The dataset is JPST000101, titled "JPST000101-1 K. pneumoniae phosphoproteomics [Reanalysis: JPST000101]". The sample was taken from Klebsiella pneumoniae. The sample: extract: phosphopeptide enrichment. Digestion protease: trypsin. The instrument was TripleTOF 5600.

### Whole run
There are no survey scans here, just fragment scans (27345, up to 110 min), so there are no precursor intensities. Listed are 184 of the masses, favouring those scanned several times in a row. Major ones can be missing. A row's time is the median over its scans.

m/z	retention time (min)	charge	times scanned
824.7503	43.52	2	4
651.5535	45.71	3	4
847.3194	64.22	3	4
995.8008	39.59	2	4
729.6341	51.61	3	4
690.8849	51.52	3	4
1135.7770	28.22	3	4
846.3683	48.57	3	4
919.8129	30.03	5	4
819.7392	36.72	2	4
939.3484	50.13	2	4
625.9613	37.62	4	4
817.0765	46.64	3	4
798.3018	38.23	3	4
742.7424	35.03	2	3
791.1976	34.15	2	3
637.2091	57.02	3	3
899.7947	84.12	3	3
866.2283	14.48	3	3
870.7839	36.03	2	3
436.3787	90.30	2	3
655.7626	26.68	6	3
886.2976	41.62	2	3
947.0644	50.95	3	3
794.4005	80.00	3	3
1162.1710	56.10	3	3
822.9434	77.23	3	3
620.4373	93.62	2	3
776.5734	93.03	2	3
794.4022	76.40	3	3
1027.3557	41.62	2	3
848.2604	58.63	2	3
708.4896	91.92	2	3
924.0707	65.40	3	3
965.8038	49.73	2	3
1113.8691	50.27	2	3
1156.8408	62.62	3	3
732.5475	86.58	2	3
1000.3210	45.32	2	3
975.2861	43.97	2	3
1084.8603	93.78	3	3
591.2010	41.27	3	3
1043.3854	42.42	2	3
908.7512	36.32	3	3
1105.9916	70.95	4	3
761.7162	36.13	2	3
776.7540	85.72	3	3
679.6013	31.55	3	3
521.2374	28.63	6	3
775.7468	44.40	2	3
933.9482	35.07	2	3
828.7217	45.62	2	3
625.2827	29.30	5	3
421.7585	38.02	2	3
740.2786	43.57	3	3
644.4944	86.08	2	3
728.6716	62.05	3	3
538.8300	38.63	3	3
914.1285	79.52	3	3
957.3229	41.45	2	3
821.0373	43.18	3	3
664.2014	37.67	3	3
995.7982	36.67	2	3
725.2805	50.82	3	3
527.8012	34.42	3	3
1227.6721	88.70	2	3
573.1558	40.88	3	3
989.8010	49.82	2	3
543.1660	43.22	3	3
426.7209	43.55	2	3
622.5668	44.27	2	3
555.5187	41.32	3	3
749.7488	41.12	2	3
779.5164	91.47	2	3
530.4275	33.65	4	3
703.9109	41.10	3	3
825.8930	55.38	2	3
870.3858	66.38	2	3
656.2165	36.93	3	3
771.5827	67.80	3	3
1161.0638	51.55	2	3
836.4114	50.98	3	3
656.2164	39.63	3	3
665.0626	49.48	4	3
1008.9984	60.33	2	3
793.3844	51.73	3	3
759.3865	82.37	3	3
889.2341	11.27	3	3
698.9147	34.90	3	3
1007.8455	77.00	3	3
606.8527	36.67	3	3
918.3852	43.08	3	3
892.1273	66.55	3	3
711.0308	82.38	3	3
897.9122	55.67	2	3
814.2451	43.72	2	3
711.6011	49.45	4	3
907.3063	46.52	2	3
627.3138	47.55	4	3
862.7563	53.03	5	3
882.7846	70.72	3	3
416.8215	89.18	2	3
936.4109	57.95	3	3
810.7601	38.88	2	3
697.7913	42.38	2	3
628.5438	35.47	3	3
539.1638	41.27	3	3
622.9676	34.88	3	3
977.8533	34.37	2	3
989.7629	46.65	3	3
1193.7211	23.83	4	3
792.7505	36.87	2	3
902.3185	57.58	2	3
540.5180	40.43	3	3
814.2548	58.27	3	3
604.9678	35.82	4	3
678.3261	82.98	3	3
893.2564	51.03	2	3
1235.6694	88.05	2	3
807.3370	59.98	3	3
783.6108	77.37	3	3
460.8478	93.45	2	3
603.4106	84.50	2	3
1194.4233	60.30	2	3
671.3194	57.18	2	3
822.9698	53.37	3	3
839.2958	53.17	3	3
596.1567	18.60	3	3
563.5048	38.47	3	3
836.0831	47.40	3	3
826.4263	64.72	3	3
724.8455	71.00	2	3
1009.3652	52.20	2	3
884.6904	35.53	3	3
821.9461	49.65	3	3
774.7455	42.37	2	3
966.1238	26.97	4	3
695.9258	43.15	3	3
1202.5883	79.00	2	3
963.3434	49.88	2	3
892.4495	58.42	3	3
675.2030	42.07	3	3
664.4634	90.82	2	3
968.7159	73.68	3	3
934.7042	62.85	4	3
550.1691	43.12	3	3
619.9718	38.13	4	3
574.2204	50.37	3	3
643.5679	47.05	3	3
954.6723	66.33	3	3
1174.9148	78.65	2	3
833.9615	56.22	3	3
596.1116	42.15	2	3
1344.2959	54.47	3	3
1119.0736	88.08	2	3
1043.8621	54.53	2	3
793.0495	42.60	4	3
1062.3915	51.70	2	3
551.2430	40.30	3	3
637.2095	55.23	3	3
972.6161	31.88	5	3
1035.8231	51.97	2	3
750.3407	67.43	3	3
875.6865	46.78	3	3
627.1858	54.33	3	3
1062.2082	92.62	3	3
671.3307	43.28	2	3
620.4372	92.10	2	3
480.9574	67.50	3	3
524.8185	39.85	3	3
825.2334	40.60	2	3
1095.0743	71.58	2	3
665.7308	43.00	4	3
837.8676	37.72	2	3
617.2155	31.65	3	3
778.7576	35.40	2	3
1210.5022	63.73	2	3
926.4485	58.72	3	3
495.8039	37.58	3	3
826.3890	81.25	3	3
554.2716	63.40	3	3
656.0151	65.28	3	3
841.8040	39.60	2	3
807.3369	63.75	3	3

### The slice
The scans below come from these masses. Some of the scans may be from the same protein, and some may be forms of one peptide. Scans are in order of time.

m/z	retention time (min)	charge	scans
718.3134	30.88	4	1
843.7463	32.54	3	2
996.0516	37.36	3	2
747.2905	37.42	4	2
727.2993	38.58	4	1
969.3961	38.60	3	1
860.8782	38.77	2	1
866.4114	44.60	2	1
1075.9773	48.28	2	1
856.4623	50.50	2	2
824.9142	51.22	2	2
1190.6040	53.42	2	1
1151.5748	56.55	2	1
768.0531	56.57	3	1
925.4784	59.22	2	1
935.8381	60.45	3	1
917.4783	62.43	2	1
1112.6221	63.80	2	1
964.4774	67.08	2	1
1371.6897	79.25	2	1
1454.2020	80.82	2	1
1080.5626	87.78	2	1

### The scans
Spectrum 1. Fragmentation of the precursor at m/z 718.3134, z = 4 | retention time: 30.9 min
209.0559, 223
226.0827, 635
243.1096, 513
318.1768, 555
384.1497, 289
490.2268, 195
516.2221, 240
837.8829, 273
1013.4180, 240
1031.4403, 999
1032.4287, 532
Peaks accounted for:
* 1031.4403 = y8
* 516.2221 = y8++
* 1013.4180 = y8-H2O
Assignment: VMNFTESEQWDMVIEGNDY[Phospho]LLEK
Confidence in the match: toss-up
Protein: Tetracycline resistance protein TetM from transposon TnFO1 (tet(M), A0A385G002), if the peptide is right

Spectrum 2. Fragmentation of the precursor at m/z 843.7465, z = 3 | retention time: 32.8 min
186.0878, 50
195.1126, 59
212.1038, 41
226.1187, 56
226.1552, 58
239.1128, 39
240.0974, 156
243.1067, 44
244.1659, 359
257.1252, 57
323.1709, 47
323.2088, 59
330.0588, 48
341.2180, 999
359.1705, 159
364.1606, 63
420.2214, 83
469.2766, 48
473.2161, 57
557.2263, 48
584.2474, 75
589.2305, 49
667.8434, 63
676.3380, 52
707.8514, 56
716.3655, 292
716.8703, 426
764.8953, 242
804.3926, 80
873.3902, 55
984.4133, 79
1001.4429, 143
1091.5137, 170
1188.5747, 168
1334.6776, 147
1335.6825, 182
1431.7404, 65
Peaks accounted for:
* 244.1659 = y2 +PK
* 341.2180 = y3 +P
* 469.2766 = y4 +Q
* 1334.6776 = y11
* 667.8434 = y11++
* 1431.7404 = y12 +P
* 716.3655 = y12++
* 764.8953 = y13++ +P
* 212.1038 = b2 +NP
* 359.1705 = b3 +F
* 473.2161 = b4 +N
* 873.3902 = b8
* 1001.4429 = b9 +Q
* 226.1552 = y2-H2O
* 323.2088 = y3-H2O
* 707.8514 = y12-NH3++
* 584.2474 = b5-NH3
* 984.4133 = b9-NH3
* 186.0878 = int GQ
* 195.1126 = int PP
* 226.1187 = int QP
* 243.1067 = int NQ
* 257.1252 = int QQ
* 323.1709 = int QPP
* 420.2214 = int QPPP
* 676.3380 = int PPPQQQ
* 716.8703 = y12++ 13C
* 1335.6825 = y11 13C
Assignment: NPFNQSGQQPPPQQQQQQQPPK
Confidence in the match: very likely
Protein: Penicillin-binding protein 1B (mrcB, A0A086I8Y5)

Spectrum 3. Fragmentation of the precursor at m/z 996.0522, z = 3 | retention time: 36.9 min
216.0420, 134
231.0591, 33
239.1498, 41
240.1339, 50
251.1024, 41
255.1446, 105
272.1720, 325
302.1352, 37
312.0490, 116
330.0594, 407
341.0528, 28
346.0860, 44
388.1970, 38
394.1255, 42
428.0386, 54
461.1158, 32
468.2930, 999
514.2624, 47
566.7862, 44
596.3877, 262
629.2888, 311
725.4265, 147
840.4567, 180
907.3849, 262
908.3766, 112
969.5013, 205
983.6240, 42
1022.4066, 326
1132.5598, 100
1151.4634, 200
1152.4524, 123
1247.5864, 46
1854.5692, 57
Peaks accounted for:
* 272.1720 = y2 +PR
* 468.2930 = y4 +PV
* 596.3877 = y5 +K
* 725.4265 = y6 +E
* 840.4567 = y7 +D
* 969.5013 = y8 +E
* 1132.5598 = y9 +Y
* 566.7862 = y9++
* 1247.5864 = y10 +D
* 514.2624 = b4
* 629.2888 = b5 +D
* 907.3849 = b7 +YD
* 1022.4066 = b8 +D
* 255.1446 = y2-NH3
* 239.1498 = b2-NH3
* 231.0591 = int DD
* 346.0860 = int DDD
* 394.1255 = int DYD
* 461.1158 = int DDDD
* 216.0420 = immonium Y(ph)
Assignment: VREEDYDDEY[Phospho]DDDDYEDEKPVPR
Confidence in the match: near certain
Protein: Penicillin-binding protein 1B (mrcB, A0A086I8Y5)

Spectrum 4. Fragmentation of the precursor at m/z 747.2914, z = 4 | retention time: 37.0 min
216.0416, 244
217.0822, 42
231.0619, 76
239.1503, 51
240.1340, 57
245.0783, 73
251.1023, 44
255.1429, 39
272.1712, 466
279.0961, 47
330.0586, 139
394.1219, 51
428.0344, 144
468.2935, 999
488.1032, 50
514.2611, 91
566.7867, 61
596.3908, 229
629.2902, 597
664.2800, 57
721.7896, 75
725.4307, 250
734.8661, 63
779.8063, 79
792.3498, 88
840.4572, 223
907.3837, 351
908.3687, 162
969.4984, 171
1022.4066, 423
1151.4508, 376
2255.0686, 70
Peaks accounted for:
* 272.1712 = y2 +PR
* 468.2935 = y4 +PV
* 596.3908 = y5 +K
* 725.4307 = y6 +E
* 840.4572 = y7 +D
* 969.4984 = y8 +E
* 664.2800 = y10++ +DY[Phospho]
* 721.7896 = y11++ +D
* 514.2611 = b4
* 629.2902 = b5 +D
* 792.3498 = b6 +Y
* 907.3837 = b7 +D
* 1022.4066 = b8 +D
* 1151.4508 = b9 +E
* 255.1429 = y2-NH3
* 239.1503 = b2-NH3
* 217.0822 = int ED-CO
* 231.0619 = int DD
* 245.0783 = int ED
* 251.1023 = int DY-CO
* 279.0961 = int DY
* 394.1219 = int DYD
* 488.1032 = int DY[Phospho]E
* 216.0416 = immonium Y(ph)
Assignment: VREEDYDDEYDDDDY[Phospho]EDEKPVPR
Confidence in the match: toss-up
Other possibilities: VREEDYDDEY[Phospho]DDDDYEDEKPVPR [toss-up]
Same sequence; the site is what is uncertain.
Protein: Penicillin-binding protein 1B (mrcB, A0A086I8Y5)

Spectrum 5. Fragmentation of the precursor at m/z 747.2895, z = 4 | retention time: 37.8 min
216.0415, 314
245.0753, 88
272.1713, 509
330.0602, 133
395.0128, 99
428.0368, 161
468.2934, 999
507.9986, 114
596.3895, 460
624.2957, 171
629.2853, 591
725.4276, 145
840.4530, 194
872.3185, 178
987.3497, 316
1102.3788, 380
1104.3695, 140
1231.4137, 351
The same neutral mass as scan 3, at another charge. A modification may sit on another residue here, which would move the fragments between the two sites. Recurring here: scan 3's b5, y2, y4, y5, y6 and y7.
Peaks accounted for:
* 272.1713 = y2 +PR
* 468.2934 = y4 +PV
* 596.3895 = y5 +K
* 725.4276 = y6 +E
* 840.4530 = y7 +D
* 624.2957 = y10++ +DYE
* 629.2853 = b5
* 872.3185 = b6 +Y[Phospho]
* 987.3497 = b7 +D
* 1102.3788 = b8 +D
* 1231.4137 = b9 +E
* 245.0753 = int ED
* 216.0415 = immonium Y(ph)
Assignment: VREEDY[Phospho]DDEYDDDDYEDEKPVPR
Confidence in the match: near certain
Protein: Penicillin-binding protein 1B (mrcB, A0A086I8Y5)

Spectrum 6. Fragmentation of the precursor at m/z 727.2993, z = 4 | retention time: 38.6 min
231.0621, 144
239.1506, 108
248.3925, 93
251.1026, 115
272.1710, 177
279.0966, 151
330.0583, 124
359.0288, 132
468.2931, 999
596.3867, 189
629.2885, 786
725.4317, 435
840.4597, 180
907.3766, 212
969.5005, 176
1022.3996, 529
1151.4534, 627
Against scan 5, this peptide measures about 79.96 Da lighter. The peaks in common include that scan's b5, y2, y4, y5, y6 and y7. Shifted by that mass: that scan's b7 to 907.3766, b8 to 1022.3996, b9 to 1151.4534.
Peaks accounted for:
* 272.1710 = y2 +PR
* 468.2931 = y4 +PV
* 596.3867 = y5 +K
* 725.4317 = y6 +E
* 840.4597 = y7 +D
* 969.5005 = y8 +E
* 629.2885 = b5
* 907.3766 = b7 +YD
* 1022.3996 = b8 +D
* 1151.4534 = b9 +E
* 239.1506 = b2-NH3
* 231.0621 = int DD
* 251.1026 = int DY-CO
* 279.0966 = int DY
Assignment: VREEDYDDEYDDDDYEDEKPVPR
Confidence in the match: very likely
Protein: Penicillin-binding protein 1B (mrcB, A0A086I8Y5)

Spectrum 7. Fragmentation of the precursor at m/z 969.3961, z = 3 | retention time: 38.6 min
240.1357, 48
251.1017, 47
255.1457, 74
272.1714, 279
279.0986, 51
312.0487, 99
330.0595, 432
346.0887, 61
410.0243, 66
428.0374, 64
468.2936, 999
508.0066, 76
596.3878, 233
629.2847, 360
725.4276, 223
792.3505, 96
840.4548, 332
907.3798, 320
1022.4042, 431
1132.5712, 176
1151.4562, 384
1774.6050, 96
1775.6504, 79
The same neutral mass as scan 6, at another charge and at about the same time. Shared peaks include that scan's b7, b8, b9, y2, y4, y5, y6 and y7.
Peaks accounted for:
* 272.1714 = y2 +PR
* 468.2936 = y4 +PV
* 596.3878 = y5 +K
* 725.4276 = y6 +E
* 840.4548 = y7 +D
* 1132.5712 = y9 +YE
* 629.2847 = b5
* 792.3505 = b6 +Y
* 907.3798 = b7 +D
* 1022.4042 = b8 +D
* 1151.4562 = b9 +E
* 1774.6050 = b14
* 255.1457 = y2-NH3
* 251.1017 = int DY-CO
* 279.0986 = int DY
* 346.0887 = int DDD
Assignment: VREEDYDDEYDDDDYEDEKPVPR
Confidence in the match: near certain
Protein: Penicillin-binding protein 1B (mrcB, A0A086I8Y5)

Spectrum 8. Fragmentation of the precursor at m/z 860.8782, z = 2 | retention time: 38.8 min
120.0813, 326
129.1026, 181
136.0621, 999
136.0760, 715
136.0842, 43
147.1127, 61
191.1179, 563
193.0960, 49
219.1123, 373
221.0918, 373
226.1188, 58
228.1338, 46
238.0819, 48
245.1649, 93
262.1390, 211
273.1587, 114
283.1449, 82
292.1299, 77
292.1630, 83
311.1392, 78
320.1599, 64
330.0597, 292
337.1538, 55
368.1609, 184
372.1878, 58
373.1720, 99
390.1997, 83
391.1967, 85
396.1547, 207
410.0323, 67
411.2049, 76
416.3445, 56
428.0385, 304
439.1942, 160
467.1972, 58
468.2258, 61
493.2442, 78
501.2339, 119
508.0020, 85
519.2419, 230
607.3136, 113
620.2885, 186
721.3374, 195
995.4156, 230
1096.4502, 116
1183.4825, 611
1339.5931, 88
Peaks accounted for:
* 147.1127 = y1 +K
* 262.1390 = y2 +D
* 390.1997 = y3 +Q
* 519.2419 = y4 +E
* 620.2885 = y5 +T
* 721.3374 = y6 +T
* 995.4156 = y8 +C[Carbamidomethyl]N
* 1096.4502 = y9 +T
* 1183.4825 = y10 +S
* 1339.5931 = y12 +GV
* 219.1123 = b2 +AF
* 439.1942 = b4 +YG
* 129.1026 = y1-H2O
* 372.1878 = y3-H2O
* 373.1720 = y3-NH3
* 501.2339 = y4-H2O
* 191.1179 = a2
* 411.2049 = a4
* 193.0960 = int YG-CO
* 221.0918 = int YG
* 283.1449 = int FY-CO
* 311.1392 = int FY
* 320.1599 = int YGV
* 368.1609 = int FYG
* 120.0813 = immonium F
* 136.0760 = immonium Y
Assignment: AFYGVSTC[Carbamidomethyl]NTTEQDK
Confidence in the match: near certain
Protein: Acid phosphatase (phoC, A6T7R8)

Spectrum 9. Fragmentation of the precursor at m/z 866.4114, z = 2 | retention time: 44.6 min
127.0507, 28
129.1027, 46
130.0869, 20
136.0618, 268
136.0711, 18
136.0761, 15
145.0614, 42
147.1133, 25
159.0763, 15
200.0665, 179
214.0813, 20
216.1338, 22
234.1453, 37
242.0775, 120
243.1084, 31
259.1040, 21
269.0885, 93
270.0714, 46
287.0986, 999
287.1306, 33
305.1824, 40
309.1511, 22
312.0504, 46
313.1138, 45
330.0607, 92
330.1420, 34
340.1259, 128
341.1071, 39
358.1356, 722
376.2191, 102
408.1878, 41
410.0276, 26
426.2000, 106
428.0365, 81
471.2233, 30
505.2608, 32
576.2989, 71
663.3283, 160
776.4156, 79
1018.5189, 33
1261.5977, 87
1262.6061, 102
Peaks accounted for:
* 147.1133 = y1 +K
* 234.1453 = y2 +S
* 305.1824 = y3 +A
* 376.2191 = y4 +A
* 505.2608 = y5 +E
* 576.2989 = y6 +A
* 663.3283 = y7 +S
* 776.4156 = y8 +L
* 1018.5189 = y10 +NQ
* 1261.5977 = y13 +GDA
* 287.0986 = b2 +[Carbamidomethyl]-DN
* 358.1356 = b3 +A
* 471.2233 = b4 +I
* 129.1027 = y1-H2O
* 130.0869 = y1-NH3
* 216.1338 = y2-H2O
* 269.0885 = b2-H2O
* 270.0714 = b2-NH3
* 340.1259 = b3-H2O
* 341.1071 = b3-NH3
* 145.0614 = a1
* 259.1040 = a2
* 330.1420 = a3
* 159.0763 = int SA
* 243.1084 = int NQ
* 1262.6061 = y13 13C
Assignment: [Carbamidomethyl]-DNAIGDANQLSAEAASK
Confidence in the match: likely
Protein: Putative cell envelope integrity inner membrane protein TolA (NCTC9140_04532, A0A377TVA2), if the peptide is right

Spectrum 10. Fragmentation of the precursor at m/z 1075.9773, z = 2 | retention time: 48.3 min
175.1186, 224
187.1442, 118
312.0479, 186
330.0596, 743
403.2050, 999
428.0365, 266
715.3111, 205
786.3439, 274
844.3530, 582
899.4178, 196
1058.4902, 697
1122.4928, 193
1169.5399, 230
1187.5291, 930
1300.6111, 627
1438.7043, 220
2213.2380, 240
Peaks accounted for:
* 175.1186 = y1 +R
* 403.2050 = y3 +NN
* 1122.4928 = y9
* 786.3439 = b7
* 899.4178 = b8 +L
* 715.3111 = y6-CH4SO
* 844.3530 = y7-CH4SO
* 1058.4902 = y9-CH4SO
* 1187.5291 = y10-CH4SO
* 1300.6111 = y11-CH4SO
* 187.1442 = a2
Assignment: LTFDGDHLETIENM[Oxidation]DNNR at M+1
Confidence in the match: very likely
Protein: Penicillin-binding protein 1B (mrcB, A0A086I8Y5)

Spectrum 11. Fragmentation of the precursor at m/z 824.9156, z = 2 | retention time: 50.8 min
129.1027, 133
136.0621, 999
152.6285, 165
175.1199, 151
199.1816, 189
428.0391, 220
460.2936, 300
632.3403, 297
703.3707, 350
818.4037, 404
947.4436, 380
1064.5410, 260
Peaks accounted for:
* 175.1199 = y1 +R
* 460.2936 = y4 +LAT
* 632.3403 = y6 +GD
* 703.3707 = y7 +A
* 818.4037 = y8 +D
* 947.4436 = y9 +E
* 199.1816 = a2
Assignment: LLTNM[Oxidation]IEDAGDLATR
Confidence in the match: very likely
Protein: Acid phosphatase (phoC, A6T7R8)

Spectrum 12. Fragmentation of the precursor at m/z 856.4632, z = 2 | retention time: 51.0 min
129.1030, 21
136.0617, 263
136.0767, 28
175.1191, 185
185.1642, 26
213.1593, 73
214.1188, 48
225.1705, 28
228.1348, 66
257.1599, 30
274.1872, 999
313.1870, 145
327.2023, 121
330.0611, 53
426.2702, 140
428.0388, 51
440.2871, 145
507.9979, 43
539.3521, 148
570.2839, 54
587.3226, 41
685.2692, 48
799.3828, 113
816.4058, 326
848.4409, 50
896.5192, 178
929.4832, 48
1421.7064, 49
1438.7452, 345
Peaks accounted for:
* 175.1191 = y1 +R
* 274.1872 = y2 +V
* 587.3226 = y5 +PTD
* 896.5192 = y8 +IPV
* 816.4058 = b7
* 929.4832 = b8 +I
* 1438.7452 = b13
* 257.1599 = y2-NH3
* 570.2839 = y5-NH3
* 799.3828 = b7-NH3
* 1421.7064 = b13-NH3
Assignment: RLLGTC[Carbamidomethyl]DIPVPTDVR
Confidence in the match: very likely
Protein: Phosphoglycerate kinase (pgk, A6TDT1)

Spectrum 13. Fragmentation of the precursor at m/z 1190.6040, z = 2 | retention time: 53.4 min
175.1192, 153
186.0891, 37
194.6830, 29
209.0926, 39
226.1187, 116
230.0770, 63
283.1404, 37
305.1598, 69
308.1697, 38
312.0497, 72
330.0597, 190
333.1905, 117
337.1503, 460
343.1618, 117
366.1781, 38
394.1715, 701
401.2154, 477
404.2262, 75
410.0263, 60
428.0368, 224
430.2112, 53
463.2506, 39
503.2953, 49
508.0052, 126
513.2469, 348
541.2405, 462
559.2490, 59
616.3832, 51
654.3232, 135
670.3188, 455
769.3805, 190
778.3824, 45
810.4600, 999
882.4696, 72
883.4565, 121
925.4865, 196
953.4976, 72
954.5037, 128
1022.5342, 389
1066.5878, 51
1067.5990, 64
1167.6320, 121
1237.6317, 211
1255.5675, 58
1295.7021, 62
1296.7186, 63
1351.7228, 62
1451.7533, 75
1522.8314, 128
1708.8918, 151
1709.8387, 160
Peaks accounted for:
* 175.1192 = y1 +R
* 333.1905 = y3 +SA
* 404.2262 = y4 +A
* 503.2953 = y5 +V
* 616.3832 = y6 +L
* 810.4600 = y8 +GH
* 925.4865 = y9 +N[Deamidated]
* 1022.5342 = y10 +P
* 1237.6317 = y12 +NT
* 1451.7533 = y14 +TI
* 1708.8918 = y17 +ADA
* 559.2490 = b5
* 209.0926 = b2-H2O
* 337.1503 = b3-H2O
* 394.1715 = b4-H2O
* 541.2405 = b5-H2O
* 654.3232 = b6-H2O
* 186.0891 = int QG
* 226.1187 = int PQ
* 283.1404 = int PQG
* 308.1697 = int GHL
* 430.2112 = int PQGF
Assignment: EPQGFIADATINTPN[Deamidated]GHLVASAR
Confidence in the match: near certain
Protein: YhbH sigma 54 modulator (yfiA, A6TCK4)

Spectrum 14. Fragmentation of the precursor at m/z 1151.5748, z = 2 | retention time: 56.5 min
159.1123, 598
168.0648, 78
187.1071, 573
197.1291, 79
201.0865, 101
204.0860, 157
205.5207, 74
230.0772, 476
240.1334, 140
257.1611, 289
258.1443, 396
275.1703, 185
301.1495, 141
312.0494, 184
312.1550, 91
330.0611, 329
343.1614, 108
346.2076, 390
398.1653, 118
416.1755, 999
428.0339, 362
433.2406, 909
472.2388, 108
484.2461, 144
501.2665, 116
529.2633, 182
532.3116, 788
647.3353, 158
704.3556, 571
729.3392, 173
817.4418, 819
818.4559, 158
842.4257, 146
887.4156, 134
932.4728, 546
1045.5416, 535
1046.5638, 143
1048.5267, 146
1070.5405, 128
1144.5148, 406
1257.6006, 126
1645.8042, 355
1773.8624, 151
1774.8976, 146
Peaks accounted for:
* 275.1703 = y2 +QK
* 346.2076 = y3 +A
* 433.2406 = y4 +S
* 532.3116 = y5 +V
* 647.3353 = y6 +D
* 704.3556 = y7 +G
* 817.4418 = y8 +L
* 932.4728 = y9 +D
* 1045.5416 = y10 +L
* 1645.8042 = y15
* 1773.8624 = y16 +K
* 187.1071 = b2 +SV
* 301.1495 = b3 +N
* 416.1755 = b4 +D
* 529.2633 = b5 +I
* 887.4156 = b8 +KDD
* 1144.5148 = b10 +EQ
* 1257.6006 = b11 +I
* 257.1611 = y2-H2O
* 258.1443 = y2-NH3
* 398.1653 = b4-H2O
* 159.1123 = a2
* 501.2665 = a5
* 230.0772 = int ND
* 343.1614 = int NDI
* 472.2388 = int DIKD
Assignment: SVNDIKDDEQILDLGDVSAQK
Confidence in the match: near certain
Protein: Phosphoglycerate kinase (pgk, A6TDT1)

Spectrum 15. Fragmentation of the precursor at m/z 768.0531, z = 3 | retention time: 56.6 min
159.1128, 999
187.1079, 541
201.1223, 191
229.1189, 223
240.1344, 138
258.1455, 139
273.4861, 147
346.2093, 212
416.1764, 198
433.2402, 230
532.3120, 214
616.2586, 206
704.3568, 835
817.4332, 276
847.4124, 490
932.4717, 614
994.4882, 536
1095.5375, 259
Same neutral mass as scan 14, at another charge and at about the same time. Shared peaks include scan 14's b2, b4, y3, y4, y5, y7, y8 and y9.
Peaks accounted for:
* 346.2093 = y3 +AQK
* 433.2402 = y4 +S
* 532.3120 = y5 +V
* 704.3568 = y7 +GD
* 817.4332 = y8 +L
* 932.4717 = y9 +D
* 187.1079 = b2 +SV
* 416.1764 = b4 +ND
* 258.1455 = y2-NH3
* 159.1128 = a2
* 201.1223 = int DI-CO
* 229.1189 = int DI
Assignment: SVNDIKDDEQILDLGDVSAQK
Confidence in the match: very likely
Protein: Phosphoglycerate kinase (pgk, A6TDT1)

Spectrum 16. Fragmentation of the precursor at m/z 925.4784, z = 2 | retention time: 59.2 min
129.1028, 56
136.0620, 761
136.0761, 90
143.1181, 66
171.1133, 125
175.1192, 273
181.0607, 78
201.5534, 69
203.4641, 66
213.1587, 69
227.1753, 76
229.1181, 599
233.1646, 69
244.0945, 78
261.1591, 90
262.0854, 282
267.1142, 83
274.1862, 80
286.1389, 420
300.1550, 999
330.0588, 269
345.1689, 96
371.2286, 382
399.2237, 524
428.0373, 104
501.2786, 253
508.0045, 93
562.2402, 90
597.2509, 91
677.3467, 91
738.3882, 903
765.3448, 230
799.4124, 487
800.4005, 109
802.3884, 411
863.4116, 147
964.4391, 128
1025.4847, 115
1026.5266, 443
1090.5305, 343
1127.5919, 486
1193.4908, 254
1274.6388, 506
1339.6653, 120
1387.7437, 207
Peaks accounted for:
* 175.1192 = y1 +R
* 274.1862 = y2 +V
* 677.3467 = y6
* 863.4116 = y8 +GE
* 1090.5305 = y11 +GGI
* 229.1181 = b2 +LD
* 300.1550 = b3 +A
* 399.2237 = b4 +V
* 1026.5266 = y11-CH4SO
* 371.2286 = a4
* 286.1389 = int DAV
Assignment: LDAVIFTGGIGENAAM[Oxidation]VR
Confidence in the match: very likely
Protein: Acetate kinase (ackA, A0A483U120)

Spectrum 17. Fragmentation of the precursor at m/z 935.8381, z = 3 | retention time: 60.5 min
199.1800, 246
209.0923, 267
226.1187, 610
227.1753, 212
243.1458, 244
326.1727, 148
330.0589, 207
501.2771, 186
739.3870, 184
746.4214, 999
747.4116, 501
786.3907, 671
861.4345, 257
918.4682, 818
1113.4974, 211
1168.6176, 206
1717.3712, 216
Peaks accounted for:
* 746.4214 = y8
* 861.4345 = y9 +N[Deamidated]
* 918.4682 = y10 +G
* 1168.6176 = y12 +HL
* 227.1753 = b2 +IL
* 199.1800 = a2
* 243.1458 = int NK
* 326.1727 = int PVE
Assignment: ILNKPVEELNIITC[Carbamidomethyl]HLGN[Deamidated]GGSVSAIR
Confidence in the match: toss-up
Protein: Acetate kinase (ackA, A0A483U120), if the peptide is right

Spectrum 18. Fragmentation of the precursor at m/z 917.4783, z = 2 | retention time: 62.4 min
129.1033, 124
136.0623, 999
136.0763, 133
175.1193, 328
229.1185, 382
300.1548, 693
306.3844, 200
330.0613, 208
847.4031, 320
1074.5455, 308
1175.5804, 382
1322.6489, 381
Relative to scan 16, the neutral mass is about 16.00 Da lighter. Shared peaks include that scan's b2, b3 and y1. Shifted by that mass: that scan's y8 to 847.4031, y11 to 1074.5455.
Peaks accounted for:
* 175.1193 = y1 +R
* 847.4031 = y8
* 1074.5455 = y11 +GGI
* 1175.5804 = y12 +T
* 1322.6489 = y13 +F
* 229.1185 = b2 +LD
* 300.1548 = b3 +A
Assignment: LDAVIFTGGIGENAAMVR
Confidence in the match: very likely
Protein: Acetate kinase (ackA, A0A483U120)

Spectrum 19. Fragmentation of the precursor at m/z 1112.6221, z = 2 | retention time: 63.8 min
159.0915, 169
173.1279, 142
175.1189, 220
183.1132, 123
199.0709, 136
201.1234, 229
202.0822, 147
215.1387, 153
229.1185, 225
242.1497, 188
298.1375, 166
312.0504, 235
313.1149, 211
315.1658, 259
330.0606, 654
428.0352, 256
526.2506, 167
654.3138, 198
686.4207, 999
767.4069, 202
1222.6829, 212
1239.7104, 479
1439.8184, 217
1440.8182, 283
Peaks accounted for:
* 175.1189 = y1 +R
* 686.4207 = y6
* 1239.7104 = y12
* 1439.8184 = y14 +SL
* 229.1185 = b2 +ID
* 1222.6829 = y12-NH3
* 526.2506 = b5-NH3
* 201.1234 = a2
* 202.0822 = int SN
* 215.1387 = int TL
* 242.1497 = int LQ
* 315.1658 = int ISN
* 1440.8182 = y14 13C
Assignment: IDISNLQSLQPGATVPVTLTR at M+1
Confidence in the match: toss-up
Other possibilities: IDISDLQSLQPGATVPVTLTR [toss-up]
More than one peptide fits the precursor and some of the fragments.
Protein: Aconitate hydratase (acnA, A0A486SD56), if the peptide is right

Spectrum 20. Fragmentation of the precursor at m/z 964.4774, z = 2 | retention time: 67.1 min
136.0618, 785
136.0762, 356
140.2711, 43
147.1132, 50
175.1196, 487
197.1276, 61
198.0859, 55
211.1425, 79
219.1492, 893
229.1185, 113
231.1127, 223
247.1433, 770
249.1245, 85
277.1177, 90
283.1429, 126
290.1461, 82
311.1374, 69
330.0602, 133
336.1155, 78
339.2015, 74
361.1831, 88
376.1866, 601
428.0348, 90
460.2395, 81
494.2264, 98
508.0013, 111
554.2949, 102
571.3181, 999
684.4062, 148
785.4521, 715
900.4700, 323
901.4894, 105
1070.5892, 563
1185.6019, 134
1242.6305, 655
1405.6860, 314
Peaks accounted for:
* 175.1196 = y1 +R
* 290.1461 = y2 +D
* 361.1831 = y3 +A
* 571.3181 = y5 +PL
* 684.4062 = y6 +L
* 785.4521 = y7 +T
* 900.4700 = y8 +D
* 1070.5892 = y10 +GL
* 1185.6019 = y11 +D
* 1242.6305 = y12 +G
* 1405.6860 = y13 +Y
* 247.1433 = b2 +FV
* 376.1866 = b3 +E
* 554.2949 = y5-NH3
* 219.1492 = a2
* 211.1425 = int LP
* 229.1185 = int VE
* 249.1245 = int EF-CO
* 277.1177 = int EF
* 283.1429 = int FY-CO
* 311.1374 = int FY
* 136.0762 = immonium Y
Assignment: FVEFYGDGLDTLPLADR
Confidence in the match: near certain
Protein: Aconitate hydratase (acnA, A0A486SD56)

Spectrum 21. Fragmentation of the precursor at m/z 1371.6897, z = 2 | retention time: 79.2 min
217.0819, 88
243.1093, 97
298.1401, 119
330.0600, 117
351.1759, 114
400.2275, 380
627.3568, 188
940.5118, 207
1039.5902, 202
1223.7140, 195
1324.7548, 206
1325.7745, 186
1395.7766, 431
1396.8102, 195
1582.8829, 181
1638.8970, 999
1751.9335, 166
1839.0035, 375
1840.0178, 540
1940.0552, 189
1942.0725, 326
Peaks accounted for:
* 400.2275 = y3 +PQR
* 627.3568 = y5 +IN
* 940.5118 = y8 +LAE
* 1039.5902 = y9 +V
* 1223.7140 = y11 +AL
* 1324.7548 = y12 +T
* 1395.7766 = y13 +A
* 1638.8970 = y15 +GW
* 1839.0035 = y17 +SI
* 1940.0552 = y18 +T
* 1840.0178 = y17 13C
Assignment: N[Deamidated]GSYPSGHTSIGWATALVLAEINPQR at M+2
Confidence in the match: very likely
Protein: Acid phosphatase (phoC, A6T7R8)

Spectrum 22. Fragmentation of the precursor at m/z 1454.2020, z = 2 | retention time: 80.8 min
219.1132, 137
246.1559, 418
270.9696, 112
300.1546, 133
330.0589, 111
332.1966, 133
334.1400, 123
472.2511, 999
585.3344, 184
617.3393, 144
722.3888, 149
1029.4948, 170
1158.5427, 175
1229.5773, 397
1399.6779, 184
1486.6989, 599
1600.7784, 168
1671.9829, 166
Peaks accounted for:
* 246.1559 = y2 +AR
* 472.2511 = y4 +PE
* 585.3344 = y5 +L
* 722.3888 = y6 +H
* 1029.4948 = y8 +C[Carbamidomethyl]F
* 1158.5427 = y9 +E
* 1229.5773 = y10 +A
* 1399.6779 = y12 +GL
* 1486.6989 = y13 +S
* 219.1132 = b2 +FA
* 332.1966 = b3 +I
* 300.1546 = int LDA
Assignment: FAILDAVNGDEYLSGLAEC[Carbamidomethyl]FHLPEAR
Confidence in the match: very likely
Protein: Acetate kinase (ackA, A0A483U120)

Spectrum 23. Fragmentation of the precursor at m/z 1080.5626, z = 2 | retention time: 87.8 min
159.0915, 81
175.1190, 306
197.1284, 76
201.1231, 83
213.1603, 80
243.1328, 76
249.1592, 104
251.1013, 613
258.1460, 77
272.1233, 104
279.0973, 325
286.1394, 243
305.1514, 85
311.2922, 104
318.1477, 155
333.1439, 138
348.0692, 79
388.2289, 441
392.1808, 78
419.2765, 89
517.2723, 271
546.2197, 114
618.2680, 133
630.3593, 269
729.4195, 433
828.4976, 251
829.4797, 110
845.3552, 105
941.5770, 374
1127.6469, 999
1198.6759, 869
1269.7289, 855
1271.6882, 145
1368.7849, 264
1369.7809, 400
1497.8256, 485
Peaks accounted for:
* 175.1190 = y1 +R
* 388.2289 = y3 +NV
* 517.2723 = y4 +E
* 630.3593 = y5 +L
* 729.4195 = y6 +V
* 828.4976 = y7 +V
* 941.5770 = y8 +L
* 1127.6469 = y10 +GE
* 1198.6759 = y11 +A
* 1368.7849 = y13 +VA
* 1497.8256 = y14 +E
* 279.0973 = b2 +DY
* 392.1808 = b3 +L
* 546.2197 = b5-H2O
* 251.1013 = a2
* 213.1603 = int LV
* 243.1328 = int EL
* 272.1233 = int DGV
* 286.1394 = int LDG
* 1369.7809 = y13 13C
Assignment: DYLDGVEVAAGELVVLENVR
Confidence in the match: near certain
Protein: Phosphoglycerate kinase (pgk, A6TDT1)

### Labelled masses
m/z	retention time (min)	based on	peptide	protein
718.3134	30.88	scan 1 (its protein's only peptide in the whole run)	VMNFTESEQWDMVIEGNDY[Phospho]LLEK (uncertain)	tet(M), if the peptide is right (rests on one peptide)
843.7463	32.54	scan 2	NPFNQSGQQPPPQQQQQQQPPK	mrcB
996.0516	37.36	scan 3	VREEDYDDEY[Phospho]DDDDYEDEKPVPR	mrcB
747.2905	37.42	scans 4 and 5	VREEDY[Phospho]DDEYDDDDYEDEKPVPR	mrcB
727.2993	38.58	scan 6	VREEDYDDEYDDDDYEDEKPVPR	mrcB
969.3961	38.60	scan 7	VREEDYDDEYDDDDYEDEKPVPR	mrcB
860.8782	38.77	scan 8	AFYGVSTC[Carbamidomethyl]NTTEQDK	phoC
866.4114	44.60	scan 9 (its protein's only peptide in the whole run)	[Carbamidomethyl]-DNAIGDANQLSAEAASK (uncertain)	Putative cell envelope integrity inner membrane protein TolA (A0A377TVA2), if the peptide is right (rests on one peptide)
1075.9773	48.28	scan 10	LTFDGDHLETIENM[Oxidation]DNNR at M+1	mrcB
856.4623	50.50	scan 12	RLLGTC[Carbamidomethyl]DIPVPTDVR	pgk
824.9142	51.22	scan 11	LLTNM[Oxidation]IEDAGDLATR	phoC
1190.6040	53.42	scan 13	EPQGFIADATINTPN[Deamidated]GHLVASAR	yfiA
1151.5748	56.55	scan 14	SVNDIKDDEQILDLGDVSAQK	pgk
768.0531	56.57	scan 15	SVNDIKDDEQILDLGDVSAQK	pgk
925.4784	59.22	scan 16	LDAVIFTGGIGENAAM[Oxidation]VR	ackA
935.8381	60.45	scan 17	ILNKPVEELNIITC[Carbamidomethyl]HLGN[Deamidated]GGSVSAIR (uncertain)	ackA, if the peptide is right
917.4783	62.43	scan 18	LDAVIFTGGIGENAAMVR	ackA
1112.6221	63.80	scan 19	IDISNLQSLQPGATVPVTLTR at M+1 (only a guess)	acnA, if the peptide is right
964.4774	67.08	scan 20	FVEFYGDGLDTLPLADR	acnA
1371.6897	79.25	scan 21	N[Deamidated]GSYPSGHTSIGWATALVLAEINPQR at M+2	phoC
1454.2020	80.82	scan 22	FAILDAVNGDEYLSGLAEC[Carbamidomethyl]FHLPEAR	ackA
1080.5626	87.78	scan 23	DYLDGVEVAAGELVVLENVR	pgk

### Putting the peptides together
- Scans 2, 3, 4, 5, 6, 7 and 10: 3 peptides of Penicillin-binding protein 1B (mrcB, A0A086I8Y5). These scans cover residues 28-50, 173-190 and 810-831 of its 850 residues.
- Scans 8, 11 and 21: 3 peptides of Acid phosphatase (phoC, A6T7R8). These scans cover residues 116-130, 143-157 and 161-186 of its 248 residues.
- Scans 12, 14, 15 and 23: 3 peptides of Phosphoglycerate kinase (pgk, A6TDT1). These scans cover residues 89-108, 239-253 and 268-288 of its 382 residues.
- Scans 16, 18 and 22: 2 peptides of Acetate kinase (ackA, A0A483U120). These scans cover residues 18-43 and 325-342 of its 400 residues. Scan 17 may belong here too.